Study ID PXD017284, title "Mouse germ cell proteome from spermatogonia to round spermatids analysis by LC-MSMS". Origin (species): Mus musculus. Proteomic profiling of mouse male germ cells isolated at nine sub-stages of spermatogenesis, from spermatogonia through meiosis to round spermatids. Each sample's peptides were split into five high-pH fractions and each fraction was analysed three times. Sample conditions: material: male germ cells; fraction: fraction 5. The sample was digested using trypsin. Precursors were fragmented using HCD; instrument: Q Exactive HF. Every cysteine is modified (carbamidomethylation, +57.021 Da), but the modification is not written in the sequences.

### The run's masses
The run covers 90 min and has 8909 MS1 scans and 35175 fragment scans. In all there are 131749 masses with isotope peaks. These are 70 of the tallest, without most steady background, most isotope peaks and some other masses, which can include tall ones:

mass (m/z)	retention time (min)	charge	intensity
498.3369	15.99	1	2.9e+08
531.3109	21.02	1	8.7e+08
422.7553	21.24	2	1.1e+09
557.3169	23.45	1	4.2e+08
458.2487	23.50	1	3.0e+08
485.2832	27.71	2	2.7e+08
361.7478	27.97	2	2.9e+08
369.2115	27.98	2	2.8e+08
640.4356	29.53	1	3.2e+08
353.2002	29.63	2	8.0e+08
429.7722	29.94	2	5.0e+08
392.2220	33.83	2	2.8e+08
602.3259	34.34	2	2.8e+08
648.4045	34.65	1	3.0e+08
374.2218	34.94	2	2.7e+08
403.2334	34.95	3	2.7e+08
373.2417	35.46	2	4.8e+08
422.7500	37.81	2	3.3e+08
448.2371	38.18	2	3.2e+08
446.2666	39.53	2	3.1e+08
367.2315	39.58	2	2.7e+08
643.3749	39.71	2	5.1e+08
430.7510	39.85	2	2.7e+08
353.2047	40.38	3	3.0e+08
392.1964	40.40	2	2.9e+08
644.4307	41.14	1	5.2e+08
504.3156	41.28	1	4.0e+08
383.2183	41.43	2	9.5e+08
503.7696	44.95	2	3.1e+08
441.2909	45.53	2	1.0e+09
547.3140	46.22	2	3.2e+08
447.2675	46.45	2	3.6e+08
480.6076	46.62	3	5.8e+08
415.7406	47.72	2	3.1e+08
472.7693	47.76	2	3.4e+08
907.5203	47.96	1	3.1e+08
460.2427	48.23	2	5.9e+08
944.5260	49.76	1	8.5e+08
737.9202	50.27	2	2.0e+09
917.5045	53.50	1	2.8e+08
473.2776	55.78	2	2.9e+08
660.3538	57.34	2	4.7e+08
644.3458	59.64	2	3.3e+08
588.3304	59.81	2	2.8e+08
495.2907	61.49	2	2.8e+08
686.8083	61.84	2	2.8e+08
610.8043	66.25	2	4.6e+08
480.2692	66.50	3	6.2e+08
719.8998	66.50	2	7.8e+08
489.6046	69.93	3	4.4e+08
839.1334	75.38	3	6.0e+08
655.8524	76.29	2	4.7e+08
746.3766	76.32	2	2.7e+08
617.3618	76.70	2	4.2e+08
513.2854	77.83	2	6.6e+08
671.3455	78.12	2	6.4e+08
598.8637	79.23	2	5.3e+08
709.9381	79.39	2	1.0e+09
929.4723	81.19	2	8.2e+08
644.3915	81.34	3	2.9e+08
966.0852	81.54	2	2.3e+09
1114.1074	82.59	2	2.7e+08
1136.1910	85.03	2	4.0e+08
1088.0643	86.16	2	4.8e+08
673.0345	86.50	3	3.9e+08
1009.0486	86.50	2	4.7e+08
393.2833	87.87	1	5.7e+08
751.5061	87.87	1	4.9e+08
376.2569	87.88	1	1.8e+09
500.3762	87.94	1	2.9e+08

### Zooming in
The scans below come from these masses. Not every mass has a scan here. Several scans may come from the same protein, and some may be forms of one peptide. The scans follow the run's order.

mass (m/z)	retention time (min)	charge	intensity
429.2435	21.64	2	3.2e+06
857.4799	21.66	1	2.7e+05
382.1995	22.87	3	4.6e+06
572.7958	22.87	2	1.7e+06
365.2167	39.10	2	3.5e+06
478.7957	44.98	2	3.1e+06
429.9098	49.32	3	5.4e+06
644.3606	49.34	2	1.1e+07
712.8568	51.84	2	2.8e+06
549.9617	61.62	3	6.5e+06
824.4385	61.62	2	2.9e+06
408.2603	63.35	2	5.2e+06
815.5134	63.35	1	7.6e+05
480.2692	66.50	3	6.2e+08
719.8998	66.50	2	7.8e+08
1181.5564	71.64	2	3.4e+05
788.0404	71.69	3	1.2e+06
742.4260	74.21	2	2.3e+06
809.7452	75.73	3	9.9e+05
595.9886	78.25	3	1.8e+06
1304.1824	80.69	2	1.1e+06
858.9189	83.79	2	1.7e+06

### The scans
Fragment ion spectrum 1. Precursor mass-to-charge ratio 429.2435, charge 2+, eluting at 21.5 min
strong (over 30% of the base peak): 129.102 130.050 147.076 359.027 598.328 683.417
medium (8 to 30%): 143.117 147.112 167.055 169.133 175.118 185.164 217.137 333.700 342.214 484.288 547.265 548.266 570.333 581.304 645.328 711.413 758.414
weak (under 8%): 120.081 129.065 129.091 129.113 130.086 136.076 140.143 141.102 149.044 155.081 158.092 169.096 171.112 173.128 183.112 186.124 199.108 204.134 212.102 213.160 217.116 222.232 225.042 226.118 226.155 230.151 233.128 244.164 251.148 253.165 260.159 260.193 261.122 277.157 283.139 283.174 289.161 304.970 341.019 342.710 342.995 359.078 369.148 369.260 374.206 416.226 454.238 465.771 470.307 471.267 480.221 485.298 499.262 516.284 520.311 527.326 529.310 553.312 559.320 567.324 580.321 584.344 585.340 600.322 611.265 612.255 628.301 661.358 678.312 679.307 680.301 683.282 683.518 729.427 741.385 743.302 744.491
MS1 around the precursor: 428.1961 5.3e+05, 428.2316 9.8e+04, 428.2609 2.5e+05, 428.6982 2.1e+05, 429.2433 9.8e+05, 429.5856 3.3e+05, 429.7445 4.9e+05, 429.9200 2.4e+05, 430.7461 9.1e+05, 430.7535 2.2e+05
Call: VLRDNIQ (99%)
Fragment ions: y1 +Q (147.076), y2 +I (260.159), y3 +N (374.206), y5 +RD (645.328), y6 +L (758.414), b2 +VL (213.160), b3 +R (369.260), b4 +D (484.288), b5 +N (598.328), b6 +I (711.413), y1-H2O (129.065), y1-NH3 (130.050), y5-NH3 (628.301), y6-NH3 (741.385), b5-H2O (580.321), b5-NH3 (581.304), a2 (185.164), a5 (570.333), a6 (683.417), int(LRDN) (499.262), immonium R (129.113)

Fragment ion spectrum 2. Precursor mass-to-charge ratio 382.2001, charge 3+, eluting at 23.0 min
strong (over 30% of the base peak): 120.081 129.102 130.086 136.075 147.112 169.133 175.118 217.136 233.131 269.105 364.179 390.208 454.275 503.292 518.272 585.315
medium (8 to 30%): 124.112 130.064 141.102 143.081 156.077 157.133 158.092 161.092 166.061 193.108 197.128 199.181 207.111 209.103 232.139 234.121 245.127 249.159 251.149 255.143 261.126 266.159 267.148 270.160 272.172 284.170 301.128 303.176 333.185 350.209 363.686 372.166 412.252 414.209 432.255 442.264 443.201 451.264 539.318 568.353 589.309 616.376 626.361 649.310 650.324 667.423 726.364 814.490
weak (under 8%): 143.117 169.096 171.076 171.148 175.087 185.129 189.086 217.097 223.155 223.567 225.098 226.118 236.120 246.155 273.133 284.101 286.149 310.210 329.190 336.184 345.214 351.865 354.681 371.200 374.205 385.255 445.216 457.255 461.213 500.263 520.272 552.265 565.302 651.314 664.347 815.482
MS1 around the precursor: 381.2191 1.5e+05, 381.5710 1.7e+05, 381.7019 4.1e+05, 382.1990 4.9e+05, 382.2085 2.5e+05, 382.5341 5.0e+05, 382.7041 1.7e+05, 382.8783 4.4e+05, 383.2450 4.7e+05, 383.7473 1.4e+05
Call: AAIYHAFSHK (99%)
Fragment ions: y1 +K (147.112), y2 +H (284.170), y3 +S (371.200), y4 +F (518.272), y5 +A (589.309), y6 +H (726.364), y6++ (363.686), y7++ +Y (445.216), b2 +AA (143.081), y1-H2O (129.102), y1-NH3 (130.086), y2-H2O (266.159), y2-NH3 (267.148), y4-H2O (500.263), y5-H2O++ (286.149), y6-H2O++ (354.681), int(YHA) (372.166), int(IYH) (414.209), int(HAFS) (443.201), immonium F (120.081), immonium Y (136.075)
Further peaks fit a co-eluting peptide: GSTSFVRPPAK (3+, m/z 382.88): y4 (412.252), y5 (568.353), y6 (667.423), y7 (814.490)

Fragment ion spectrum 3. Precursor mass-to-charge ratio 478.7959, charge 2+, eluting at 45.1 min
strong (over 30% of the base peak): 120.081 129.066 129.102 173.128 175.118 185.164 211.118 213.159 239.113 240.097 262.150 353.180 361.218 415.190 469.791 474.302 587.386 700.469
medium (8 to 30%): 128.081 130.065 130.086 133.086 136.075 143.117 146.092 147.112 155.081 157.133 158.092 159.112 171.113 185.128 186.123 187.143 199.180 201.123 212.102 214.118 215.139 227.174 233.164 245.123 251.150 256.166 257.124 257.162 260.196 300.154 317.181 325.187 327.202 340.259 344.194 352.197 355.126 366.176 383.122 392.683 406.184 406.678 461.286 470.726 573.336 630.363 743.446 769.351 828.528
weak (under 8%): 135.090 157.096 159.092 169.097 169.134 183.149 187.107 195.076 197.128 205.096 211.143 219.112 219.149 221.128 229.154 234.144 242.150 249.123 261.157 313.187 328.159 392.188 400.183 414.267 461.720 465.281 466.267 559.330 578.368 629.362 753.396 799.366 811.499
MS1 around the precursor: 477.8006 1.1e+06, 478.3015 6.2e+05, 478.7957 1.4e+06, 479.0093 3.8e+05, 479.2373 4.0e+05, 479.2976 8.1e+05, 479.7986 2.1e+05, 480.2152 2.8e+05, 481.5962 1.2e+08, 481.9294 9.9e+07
Call: QQLLLVSR (99%)
Fragment ions: y1 +R (175.118), y2 +S (262.150), y3 +V (361.218), y4 +L (474.302), y5 +L (587.386), y6 +L (700.469), y7 +Q (828.528), b2 +QQ (257.124), y1-NH3 (158.092), y2-NH3 (245.123), y3-NH3 (344.194), y7-NH3 (811.499), b2-H2O (239.113), b2-NH3 (240.097), b3-H2O (352.197), b3-NH3 (353.180), b4-H2O (465.281), b4-NH3 (466.267), b5-H2O (578.368), precursor-H2O++ (469.791), int(LLL) (340.259)

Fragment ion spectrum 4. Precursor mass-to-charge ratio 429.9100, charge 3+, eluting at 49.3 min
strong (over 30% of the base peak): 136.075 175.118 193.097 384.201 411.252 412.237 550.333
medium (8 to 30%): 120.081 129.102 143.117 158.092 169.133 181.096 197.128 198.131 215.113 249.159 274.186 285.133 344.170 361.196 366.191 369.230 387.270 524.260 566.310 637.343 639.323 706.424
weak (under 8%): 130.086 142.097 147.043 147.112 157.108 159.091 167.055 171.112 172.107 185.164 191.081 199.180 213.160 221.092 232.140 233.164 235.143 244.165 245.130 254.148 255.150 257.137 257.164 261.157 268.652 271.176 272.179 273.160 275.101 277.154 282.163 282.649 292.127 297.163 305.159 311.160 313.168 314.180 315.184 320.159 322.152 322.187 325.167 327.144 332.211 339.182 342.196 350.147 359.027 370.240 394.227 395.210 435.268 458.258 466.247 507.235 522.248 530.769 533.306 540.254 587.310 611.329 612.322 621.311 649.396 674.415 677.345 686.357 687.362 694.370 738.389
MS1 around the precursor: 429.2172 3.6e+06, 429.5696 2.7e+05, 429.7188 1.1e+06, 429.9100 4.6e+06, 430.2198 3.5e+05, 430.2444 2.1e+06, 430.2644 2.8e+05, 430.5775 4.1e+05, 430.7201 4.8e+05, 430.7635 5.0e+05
Call: HFVPTGVYIVR (99%)
Fragment ions: y1 +R (175.118), y2 +V (274.186), y3 +I (387.270), y4 +Y (550.333), y5 +V (649.396), y6 +G (706.424), b2 +HF (285.133), b3 +V (384.201), b6 +PTG (639.323), b7 +V (738.389), y1-H2O (157.108), y1-NH3 (158.092), y3-NH3 (370.240), y4-NH3 (533.306), b3-H2O (366.191), b5-H2O++ (282.649), b6-H2O (621.311), b6-H2O++ (311.160), a2 (257.137), a6 (611.329), int(VP-CO) (169.133), int(IV-CO) (185.164), int(VP) (197.128), int(IV) (213.160), int(YI-CO) (249.159), int(YI) (277.154), int(GVY) (320.159), immonium F (120.081), immonium Y (136.075)

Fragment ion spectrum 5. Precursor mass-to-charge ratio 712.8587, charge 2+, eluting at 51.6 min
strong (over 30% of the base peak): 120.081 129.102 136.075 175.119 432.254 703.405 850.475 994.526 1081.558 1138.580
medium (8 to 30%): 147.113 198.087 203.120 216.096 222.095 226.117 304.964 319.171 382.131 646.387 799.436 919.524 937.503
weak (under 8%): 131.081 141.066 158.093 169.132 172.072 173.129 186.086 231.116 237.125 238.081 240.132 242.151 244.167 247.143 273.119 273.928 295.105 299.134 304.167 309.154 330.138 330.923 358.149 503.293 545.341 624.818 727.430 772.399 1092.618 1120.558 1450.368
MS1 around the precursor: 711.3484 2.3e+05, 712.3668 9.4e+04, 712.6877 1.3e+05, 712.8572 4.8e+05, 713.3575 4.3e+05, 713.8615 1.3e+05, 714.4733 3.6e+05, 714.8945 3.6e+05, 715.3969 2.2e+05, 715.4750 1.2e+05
Call: ASQGSGSFGTILGSR (99%)
Fragment ions: y1 +R (175.119), y3 +GS (319.171), y4 +L (432.254), y5 +I (545.341), y6 +T (646.387), y7 +G (703.405), y8 +F (850.475), y9 +S (937.503), y10 +G (994.526), y11 +S (1081.558), y12 +G (1138.580), y1-NH3 (158.093), y12-H2O (1120.558), y13-H2O++ (624.818), b2-H2O (141.066), a2 (131.081), int(QG) (186.086), int(SQ-H2O) (198.087), int(SQ) (216.096), int(SQG) (273.119), int(QGSG) (330.138), immonium F (120.081)

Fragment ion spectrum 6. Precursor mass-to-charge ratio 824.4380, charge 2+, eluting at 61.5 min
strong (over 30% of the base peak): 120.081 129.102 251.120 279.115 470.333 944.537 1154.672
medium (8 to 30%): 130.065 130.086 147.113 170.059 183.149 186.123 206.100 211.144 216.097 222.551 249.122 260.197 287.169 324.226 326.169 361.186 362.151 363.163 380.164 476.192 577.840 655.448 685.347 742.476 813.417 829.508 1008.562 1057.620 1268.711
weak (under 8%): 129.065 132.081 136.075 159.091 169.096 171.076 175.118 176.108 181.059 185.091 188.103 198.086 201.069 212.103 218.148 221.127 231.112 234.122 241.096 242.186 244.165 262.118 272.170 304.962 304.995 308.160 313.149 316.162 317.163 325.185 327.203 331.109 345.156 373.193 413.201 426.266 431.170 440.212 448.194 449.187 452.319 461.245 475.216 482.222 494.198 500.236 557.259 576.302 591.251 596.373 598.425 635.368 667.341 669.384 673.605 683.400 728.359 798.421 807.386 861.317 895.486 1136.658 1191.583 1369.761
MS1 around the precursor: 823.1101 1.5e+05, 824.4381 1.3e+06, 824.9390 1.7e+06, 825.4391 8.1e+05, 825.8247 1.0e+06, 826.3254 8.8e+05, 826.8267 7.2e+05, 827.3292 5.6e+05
Call: MFTNPLDSSGKPLLK (99%)
Fragment ions: y1 +K (147.113), y2 +L (260.197), y4 +PL (470.333), y5 +K (598.425), y6 +G (655.448), y7 +S (742.476), y8 +S (829.508), y9 +D (944.537), y10 +L (1057.620), y11 +P (1154.672), y11++ (577.840), y12 +N (1268.711), y13 +T (1369.761), b2 +MF (279.115), b3 +T (380.164), b4 +N (494.198), b5 +P (591.251), y1-H2O (129.102), y1-NH3 (130.086), y2-H2O (242.186), y4-H2O (452.319), y11-H2O (1136.658), b3-H2O (362.151), b4-H2O (476.192), a2 (251.120), int(PL-CO) (183.149), int(GK) (186.123), int(TN-CO) (188.103), int(TN-H2O) (198.086), int(PL) (211.144), int(NP) (212.103), int(TN) (216.097), int(FT-CO) (221.127), int(FT-H2O) (231.112), int(FT) (249.122), int(TNP) (313.149), int(PLL) (324.226), int(NPL) (325.185), int(PLD) (326.169), int(FTN-H2O) (345.156), int(FTN) (363.163), int(PLDS) (413.201), int(NPLD) (440.212), int(PLDSS) (500.236), immonium F (120.081)

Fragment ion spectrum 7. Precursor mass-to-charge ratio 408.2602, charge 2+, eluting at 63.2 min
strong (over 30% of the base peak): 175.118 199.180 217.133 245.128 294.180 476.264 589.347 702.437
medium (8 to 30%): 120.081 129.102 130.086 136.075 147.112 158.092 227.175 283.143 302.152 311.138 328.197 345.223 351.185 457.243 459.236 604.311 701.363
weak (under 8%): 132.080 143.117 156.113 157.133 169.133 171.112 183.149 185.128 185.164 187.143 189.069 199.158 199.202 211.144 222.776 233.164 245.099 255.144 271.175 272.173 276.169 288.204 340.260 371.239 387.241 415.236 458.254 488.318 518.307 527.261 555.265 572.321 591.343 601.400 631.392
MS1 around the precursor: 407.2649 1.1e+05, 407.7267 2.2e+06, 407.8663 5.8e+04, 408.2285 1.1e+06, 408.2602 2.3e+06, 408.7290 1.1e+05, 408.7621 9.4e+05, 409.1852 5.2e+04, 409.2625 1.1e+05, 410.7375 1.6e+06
Call: ILLMGLR (99%)
Fragment ions: y1 +R (175.118), y2 +L (288.204), y3 +G (345.223), y4 +M (476.264), y5 +L (589.347), y6 +L (702.437), b2 +IL (227.175), b3 +L (340.260), y1-NH3 (158.092), y2-NH3 (271.175), y3-NH3 (328.197), y4-H2O (458.254), y4-NH3 (459.236), y5-NH3 (572.321), a2 (199.180), int(GL-CO) (143.117), int(GL) (171.112), int(MG) (189.069), int(LMG) (302.152), int(LLMG) (415.236)

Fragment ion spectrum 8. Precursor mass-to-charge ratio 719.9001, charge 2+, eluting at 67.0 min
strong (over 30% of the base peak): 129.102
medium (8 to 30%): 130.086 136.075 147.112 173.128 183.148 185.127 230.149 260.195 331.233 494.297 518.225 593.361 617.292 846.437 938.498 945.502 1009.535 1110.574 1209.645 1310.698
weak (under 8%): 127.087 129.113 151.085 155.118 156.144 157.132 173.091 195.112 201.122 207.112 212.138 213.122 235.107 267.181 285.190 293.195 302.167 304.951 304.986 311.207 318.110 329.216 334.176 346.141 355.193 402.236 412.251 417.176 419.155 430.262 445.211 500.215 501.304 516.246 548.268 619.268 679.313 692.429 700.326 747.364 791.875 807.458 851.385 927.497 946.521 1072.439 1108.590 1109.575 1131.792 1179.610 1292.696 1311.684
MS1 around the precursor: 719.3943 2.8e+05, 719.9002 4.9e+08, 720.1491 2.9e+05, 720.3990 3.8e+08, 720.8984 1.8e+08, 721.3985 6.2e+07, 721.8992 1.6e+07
Call: KTVTAMDVVYALK (99%)
Fragment ions: y1 +K (147.112), y2 +L (260.195), y3 +A (331.233), y4 +Y (494.297), y5 +V (593.361), y6 +V (692.429), y7 +D (807.458), y8 +M (938.498), y9 +A (1009.535), y10 +T (1110.574), y11 +V (1209.645), y12 +T (1310.698), b2 +KT (230.149), b3 +V (329.216), b4 +T (430.262), b5 +A (501.304), b7 +MD (747.364), b8 +V (846.437), b9 +V (945.502), b11 +YA (1179.610), b12 +L (1292.696), y1-H2O (129.102), y1-NH3 (130.086), b2-H2O (212.138), b2-NH3 (213.122), b3-H2O (311.207), b4-H2O (412.251), b9-H2O (927.497), int(AL-CO) (157.132), int(TA) (173.091), int(TV-CO) (173.128), int(AL) (185.127), int(TV) (201.122), int(YA-CO) (207.112), int(YA) (235.107), int(AMD) (318.110), int(VYA) (334.176), int(MDV) (346.141), int(AMDV) (417.176), int(TAMD) (419.155), int(MDVV) (445.211), immonium Y (136.075)

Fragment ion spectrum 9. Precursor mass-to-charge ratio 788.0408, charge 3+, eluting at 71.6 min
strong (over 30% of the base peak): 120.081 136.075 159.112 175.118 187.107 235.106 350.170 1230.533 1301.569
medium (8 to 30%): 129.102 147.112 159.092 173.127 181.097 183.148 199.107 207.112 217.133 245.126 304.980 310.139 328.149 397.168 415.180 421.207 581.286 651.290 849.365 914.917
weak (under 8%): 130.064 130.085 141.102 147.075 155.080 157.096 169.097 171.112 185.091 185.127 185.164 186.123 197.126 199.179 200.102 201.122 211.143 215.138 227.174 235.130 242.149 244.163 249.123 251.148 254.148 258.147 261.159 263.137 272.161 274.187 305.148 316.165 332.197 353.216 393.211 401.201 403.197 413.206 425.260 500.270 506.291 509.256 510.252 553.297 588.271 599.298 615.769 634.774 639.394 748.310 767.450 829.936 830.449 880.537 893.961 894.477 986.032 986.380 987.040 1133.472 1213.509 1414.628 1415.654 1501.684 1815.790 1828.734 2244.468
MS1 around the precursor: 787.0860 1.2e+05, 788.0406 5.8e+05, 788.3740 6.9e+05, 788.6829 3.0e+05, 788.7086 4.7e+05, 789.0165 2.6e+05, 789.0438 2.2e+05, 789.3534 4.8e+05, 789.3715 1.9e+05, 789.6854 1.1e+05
Call: SVYALPTESIAPFHTCYYSR (99%)
Fragment ions: y1 +R (175.118), y4 +YYS (588.271), y5 +C (748.310), y8 +FHT (1133.472), y9 +P (1230.533), y9++ (615.769), y10 +A (1301.569), y10++ (651.290), y12 +SI (1501.684), y15++ +PTE (914.917), b2 +SV (187.107), b3 +Y (350.170), b4 +A (421.207), y2-NH3 (245.126), y9-NH3 (1213.509), b2-H2O (169.097), b4-H2O (403.197), a2 (159.112), a4 (393.211), int(PT-CO) (171.112), int(SI-CO) (173.127), int(PT-H2O) (181.097), int(LP-CO) (183.148), int(AL) (185.127), int(PT) (199.107), int(SI) (201.122), int(YA-CO) (207.112), int(LP) (211.143), int(YA) (235.106), int(SIA-H2O) (254.148), int(VY) (263.137), int(SIA) (272.161), int(PTE-H2O) (310.139), int(APF) (316.165), int(PTE) (328.149), int(ESIA) (401.201), int(PTES) (415.180), int(PTESIA) (599.298), immonium F (120.081), immonium Y (136.075)

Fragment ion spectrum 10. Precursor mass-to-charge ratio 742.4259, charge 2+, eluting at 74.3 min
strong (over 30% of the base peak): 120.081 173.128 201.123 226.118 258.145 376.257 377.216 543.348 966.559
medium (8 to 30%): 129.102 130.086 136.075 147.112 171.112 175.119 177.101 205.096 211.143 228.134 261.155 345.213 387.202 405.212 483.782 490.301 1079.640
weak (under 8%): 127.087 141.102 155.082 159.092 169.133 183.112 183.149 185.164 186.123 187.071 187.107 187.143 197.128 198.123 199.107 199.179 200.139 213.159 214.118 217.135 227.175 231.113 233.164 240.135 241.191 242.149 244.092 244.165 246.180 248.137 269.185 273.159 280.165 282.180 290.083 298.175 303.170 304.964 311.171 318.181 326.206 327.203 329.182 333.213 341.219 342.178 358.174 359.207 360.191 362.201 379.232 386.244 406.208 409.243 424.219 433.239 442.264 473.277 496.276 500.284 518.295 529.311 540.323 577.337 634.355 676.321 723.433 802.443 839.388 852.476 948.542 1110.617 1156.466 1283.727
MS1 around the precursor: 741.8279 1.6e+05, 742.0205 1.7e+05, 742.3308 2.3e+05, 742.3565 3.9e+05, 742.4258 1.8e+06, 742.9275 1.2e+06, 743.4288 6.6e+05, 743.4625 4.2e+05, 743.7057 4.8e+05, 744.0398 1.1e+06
Call: SLGFLPQPTPLSVK (99%)
Fragment ions: y1 +K (147.112), y2 +V (246.180), y3 +S (333.213), y5 +PL (543.348), y9 (966.559), y9++ (483.782), y10 +L (1079.640), y10++ (540.323), y12 +GF (1283.727), b2 +SL (201.123), b3 +G (258.145), b4 +F (405.212), b5 +L (518.295), y1-H2O (129.102), y1-NH3 (130.086), y7-H2O (723.433), y8-NH3 (852.476), y9-H2O (948.542), b2-H2O (183.112), b3-H2O (240.135), b4-H2O (387.202), b5-H2O (500.284), a2 (173.128), a4 (377.216), a5 (490.301), int(LG) (171.112), int(GF-CO) (177.101), int(LP-CO) (183.149), int(SV) (187.107), int(PQ-CO) (198.123), int(PT) (199.107), int(GF) (205.096), int(LP) (211.143), int(PQ) (226.118), int(PLS-H2O) (280.165), int(PLS) (298.175), int(LGF) (318.181), int(PTPL) (409.243), int(PQPT) (424.219), int(PTPLS) (496.276), int(PQPTPL) (634.355), immonium F (120.081)

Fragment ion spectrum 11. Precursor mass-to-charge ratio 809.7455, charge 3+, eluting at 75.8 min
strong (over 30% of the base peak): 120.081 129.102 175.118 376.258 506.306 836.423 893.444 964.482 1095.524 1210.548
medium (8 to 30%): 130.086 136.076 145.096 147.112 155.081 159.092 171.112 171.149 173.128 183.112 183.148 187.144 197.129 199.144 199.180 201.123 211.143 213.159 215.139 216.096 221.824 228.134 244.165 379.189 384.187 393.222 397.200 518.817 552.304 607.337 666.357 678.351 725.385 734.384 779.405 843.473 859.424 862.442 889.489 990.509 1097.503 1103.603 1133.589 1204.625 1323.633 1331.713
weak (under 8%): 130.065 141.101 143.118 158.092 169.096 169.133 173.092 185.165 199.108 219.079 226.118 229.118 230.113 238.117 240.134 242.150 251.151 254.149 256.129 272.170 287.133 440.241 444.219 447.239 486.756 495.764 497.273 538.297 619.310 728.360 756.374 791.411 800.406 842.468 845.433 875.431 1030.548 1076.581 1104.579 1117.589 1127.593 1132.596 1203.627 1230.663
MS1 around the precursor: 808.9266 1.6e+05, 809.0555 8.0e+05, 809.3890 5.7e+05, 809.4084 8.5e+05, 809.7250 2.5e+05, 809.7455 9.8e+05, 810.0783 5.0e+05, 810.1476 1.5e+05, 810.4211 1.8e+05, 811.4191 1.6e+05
Call: KMHPLPGTQLLDMAGGTGDIAFR selected as M+1 (99%)
Fragment ions: y1 +R (175.118), y3 +AF (393.222), y4 +I (506.306), y6 +GD (678.351), y7 +T (779.405), y8 +G (836.423), y9 +G (893.444), y10 +A (964.482), y11 +M (1095.524), y12 +D (1210.548), y13 +L (1323.633), b3 +KMH (397.200), b5 +PL (607.337), b9 (990.509), b9++ (495.764), b10 +L (1103.603), b10++ (552.304), b12 +LD (1331.713), b12++ (666.357), y1-NH3 (158.092), y9-H2O (875.431), b3-H2O (379.189), b8-NH3 (845.433), b9-H2O++ (486.756), int(PG) (155.081), int(PL-CO) (183.148), int(LD-CO) (201.123), int(PL) (211.143), int(GGT) (216.096), int(LD) (229.118), int(TQ) (230.113), int(PGT-H2O) (238.117), int(QL) (242.150), int(PGT) (256.129), int(GTQ) (287.133), int(PGTQ) (384.187), int(PGTQL) (497.273), immonium F (120.081)

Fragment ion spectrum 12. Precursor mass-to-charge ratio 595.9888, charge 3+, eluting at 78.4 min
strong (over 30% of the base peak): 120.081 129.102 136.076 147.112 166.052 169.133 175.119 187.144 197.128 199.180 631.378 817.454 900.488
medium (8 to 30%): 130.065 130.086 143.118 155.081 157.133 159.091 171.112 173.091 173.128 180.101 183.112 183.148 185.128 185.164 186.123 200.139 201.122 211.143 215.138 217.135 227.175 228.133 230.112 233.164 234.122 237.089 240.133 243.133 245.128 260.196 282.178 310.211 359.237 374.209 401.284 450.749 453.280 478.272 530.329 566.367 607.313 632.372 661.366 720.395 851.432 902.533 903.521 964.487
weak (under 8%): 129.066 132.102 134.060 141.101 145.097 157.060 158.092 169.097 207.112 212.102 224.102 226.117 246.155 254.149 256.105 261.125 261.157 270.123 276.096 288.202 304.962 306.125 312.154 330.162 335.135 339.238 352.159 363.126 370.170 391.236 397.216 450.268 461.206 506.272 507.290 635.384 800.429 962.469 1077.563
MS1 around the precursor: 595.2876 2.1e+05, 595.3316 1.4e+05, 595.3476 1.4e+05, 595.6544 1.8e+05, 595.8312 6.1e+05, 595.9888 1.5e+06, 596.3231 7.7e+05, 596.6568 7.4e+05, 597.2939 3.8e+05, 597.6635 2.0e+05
Call: unassigned

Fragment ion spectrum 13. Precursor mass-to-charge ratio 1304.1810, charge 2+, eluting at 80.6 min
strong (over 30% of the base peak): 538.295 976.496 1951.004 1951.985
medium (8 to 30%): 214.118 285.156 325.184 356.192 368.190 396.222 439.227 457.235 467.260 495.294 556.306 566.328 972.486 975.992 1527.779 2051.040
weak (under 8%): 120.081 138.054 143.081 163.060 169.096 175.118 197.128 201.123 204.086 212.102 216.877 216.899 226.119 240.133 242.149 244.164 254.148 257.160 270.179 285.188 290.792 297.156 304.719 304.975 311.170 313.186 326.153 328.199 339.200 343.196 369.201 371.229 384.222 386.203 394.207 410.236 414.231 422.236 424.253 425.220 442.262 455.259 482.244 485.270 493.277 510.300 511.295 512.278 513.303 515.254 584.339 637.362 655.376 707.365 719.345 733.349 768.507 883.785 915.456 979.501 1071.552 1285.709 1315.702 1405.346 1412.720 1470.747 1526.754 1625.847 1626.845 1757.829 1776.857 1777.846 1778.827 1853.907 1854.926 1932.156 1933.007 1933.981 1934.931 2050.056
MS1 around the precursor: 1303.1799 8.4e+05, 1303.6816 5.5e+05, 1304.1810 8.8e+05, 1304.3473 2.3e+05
Call: AAAAATVVPPMVGGPPFVGPVGFGPADR selected as M+2 (99%)
Fragment ions: y1 +R (175.118), y5 (515.254), y7 +GF (719.345), y9 +PV (915.456), y10 +G (972.486), y11 +V (1071.552), y14 +PPF (1412.720), y16 +GG (1526.754), y17 +V (1625.847), y19 +PM (1853.907), y20 +P (1951.004), y20++ (975.992), y21 +V (2050.056), b2 +AA (143.081), b3 +A (214.118), b4 +A (285.156), b5 +A (356.192), b6 +T (457.235), b7 +V (556.306), b8 +V (655.376), y20-NH3 (1933.981), b6-H2O (439.227), b7-H2O (538.295), b8-H2O (637.362), a4 (257.160), a5 (328.199), int(GGP) (212.102), int(GPA) (226.119), int(VGP) (254.148), int(VGGP) (311.170), int(PPM) (326.153), int(AATV) (343.196), int(ATVV) (371.229), int(VPPM) (425.220), int(PPMVG) (482.244), immonium F (120.081), y20++ 13C (976.496), y17 13C (1626.845)

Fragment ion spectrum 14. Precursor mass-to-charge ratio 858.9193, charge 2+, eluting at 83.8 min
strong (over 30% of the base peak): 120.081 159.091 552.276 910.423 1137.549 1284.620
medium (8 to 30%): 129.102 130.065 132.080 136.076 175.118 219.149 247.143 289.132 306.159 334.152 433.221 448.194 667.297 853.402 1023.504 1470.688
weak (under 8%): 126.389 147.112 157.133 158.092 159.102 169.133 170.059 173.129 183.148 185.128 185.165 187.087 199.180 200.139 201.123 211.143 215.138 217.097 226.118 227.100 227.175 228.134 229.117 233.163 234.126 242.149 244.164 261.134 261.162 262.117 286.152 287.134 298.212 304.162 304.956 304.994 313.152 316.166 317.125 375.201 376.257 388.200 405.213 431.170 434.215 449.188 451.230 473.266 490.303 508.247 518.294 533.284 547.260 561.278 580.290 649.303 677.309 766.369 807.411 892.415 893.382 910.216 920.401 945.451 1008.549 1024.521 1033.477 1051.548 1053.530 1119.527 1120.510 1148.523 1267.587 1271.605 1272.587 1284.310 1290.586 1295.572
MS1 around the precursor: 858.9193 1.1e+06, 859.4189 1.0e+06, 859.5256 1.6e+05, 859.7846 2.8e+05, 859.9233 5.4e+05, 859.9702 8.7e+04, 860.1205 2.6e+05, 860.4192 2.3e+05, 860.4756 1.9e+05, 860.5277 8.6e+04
Call: FVWFNIGSVDTFER (99%)
Fragment ions: y1 +R (175.118), y2 +E (304.162), y3 +F (451.230), y4 +T (552.276), y5 +D (667.297), y6 +V (766.369), y7 +S (853.402), y8 +G (910.423), y9 +I (1023.504), y10 +N (1137.549), y11 +F (1284.620), y12 +W (1470.688), b2 +FV (247.143), b3 +W (433.221), b4 +F (580.290), b6 +NI (807.411), y1-NH3 (158.092), y2-H2O (286.152), y2-NH3 (287.134), y8-H2O (892.415), y10-H2O (1119.527), y11-NH3 (1267.587), b5-NH3 (677.309), a2 (219.149), int(NI-CO) (200.139), int(NI) (228.134), int(FN) (262.117), int(WF-CO) (306.159), int(WF) (334.152), int(FNI) (375.201), int(WFN) (448.194), int(VWFN) (547.260), int(WFNI) (561.278), immonium F (120.081), immonium W (159.091)

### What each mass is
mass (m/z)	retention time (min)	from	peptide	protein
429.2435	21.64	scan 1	VLRDNIQ	H4c1
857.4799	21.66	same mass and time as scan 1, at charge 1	VLRDNIQ	H4c1
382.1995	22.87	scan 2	AAIYHAFSHK	Pop4
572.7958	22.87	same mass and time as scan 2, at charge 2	AAIYHAFSHK	Pop4
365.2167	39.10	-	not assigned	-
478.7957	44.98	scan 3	QQLLLVSR	Cog7
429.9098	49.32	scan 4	HFVPTGVYIVR	Cmtr1
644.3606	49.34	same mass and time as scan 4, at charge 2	HFVPTGVYIVR	Cmtr1
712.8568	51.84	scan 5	ASQGSGSFGTILGSR	Usp37
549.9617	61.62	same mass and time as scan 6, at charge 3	MFTNPLDSSGKPLLK	Cmtr1
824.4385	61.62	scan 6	MFTNPLDSSGKPLLK	Cmtr1
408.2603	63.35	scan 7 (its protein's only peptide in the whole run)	ILLMGLR	Rragc (or a close relative) (rests on one peptide)
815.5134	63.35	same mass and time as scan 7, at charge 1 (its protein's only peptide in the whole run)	ILLMGLR	Rragc (or a close relative) (rests on one peptide)
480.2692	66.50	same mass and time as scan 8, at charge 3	KTVTAMDVVYALK	H4c1
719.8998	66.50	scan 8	KTVTAMDVVYALK	H4c1
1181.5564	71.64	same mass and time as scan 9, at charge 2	SVYALPTESIAPFHTCYYSR	Cmtr1
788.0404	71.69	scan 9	SVYALPTESIAPFHTCYYSR	Cmtr1
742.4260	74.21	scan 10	SLGFLPQPTPLSVK	Usp37
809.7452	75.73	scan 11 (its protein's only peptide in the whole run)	KMHPLPGTQLLDMAGGTGDIAFR selected as M+1	Coq5 (rests on one peptide)
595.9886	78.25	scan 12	not assigned	-
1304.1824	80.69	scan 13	AAAAATVVPPMVGGPPFVGPVGFGPADR selected as M+2	Rbm42
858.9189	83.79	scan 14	FVWFNIGSVDTFER	Afg3l1

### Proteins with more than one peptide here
- Scans 1 and 8: 2 peptides of Histone H4 (H4c1, P62806). These scans cover residues 22-28 and 80-92 of its 103 residues.
- Scans 4, 6 and 9: 3 peptides of Cap-specific mRNA (nucleoside-2'-O-)-methyltransferase 1 (Cmtr1, Q9DBC3). These scans cover residues 249-263, 741-751 and 778-797 of its 837 residues.
- Scans 5 and 10: 2 peptides of Ubiquitin carboxyl-terminal hydrolase 37 (Usp37, Q8C0R0). These scans cover residues 113-127 and 302-315 of its 979 residues.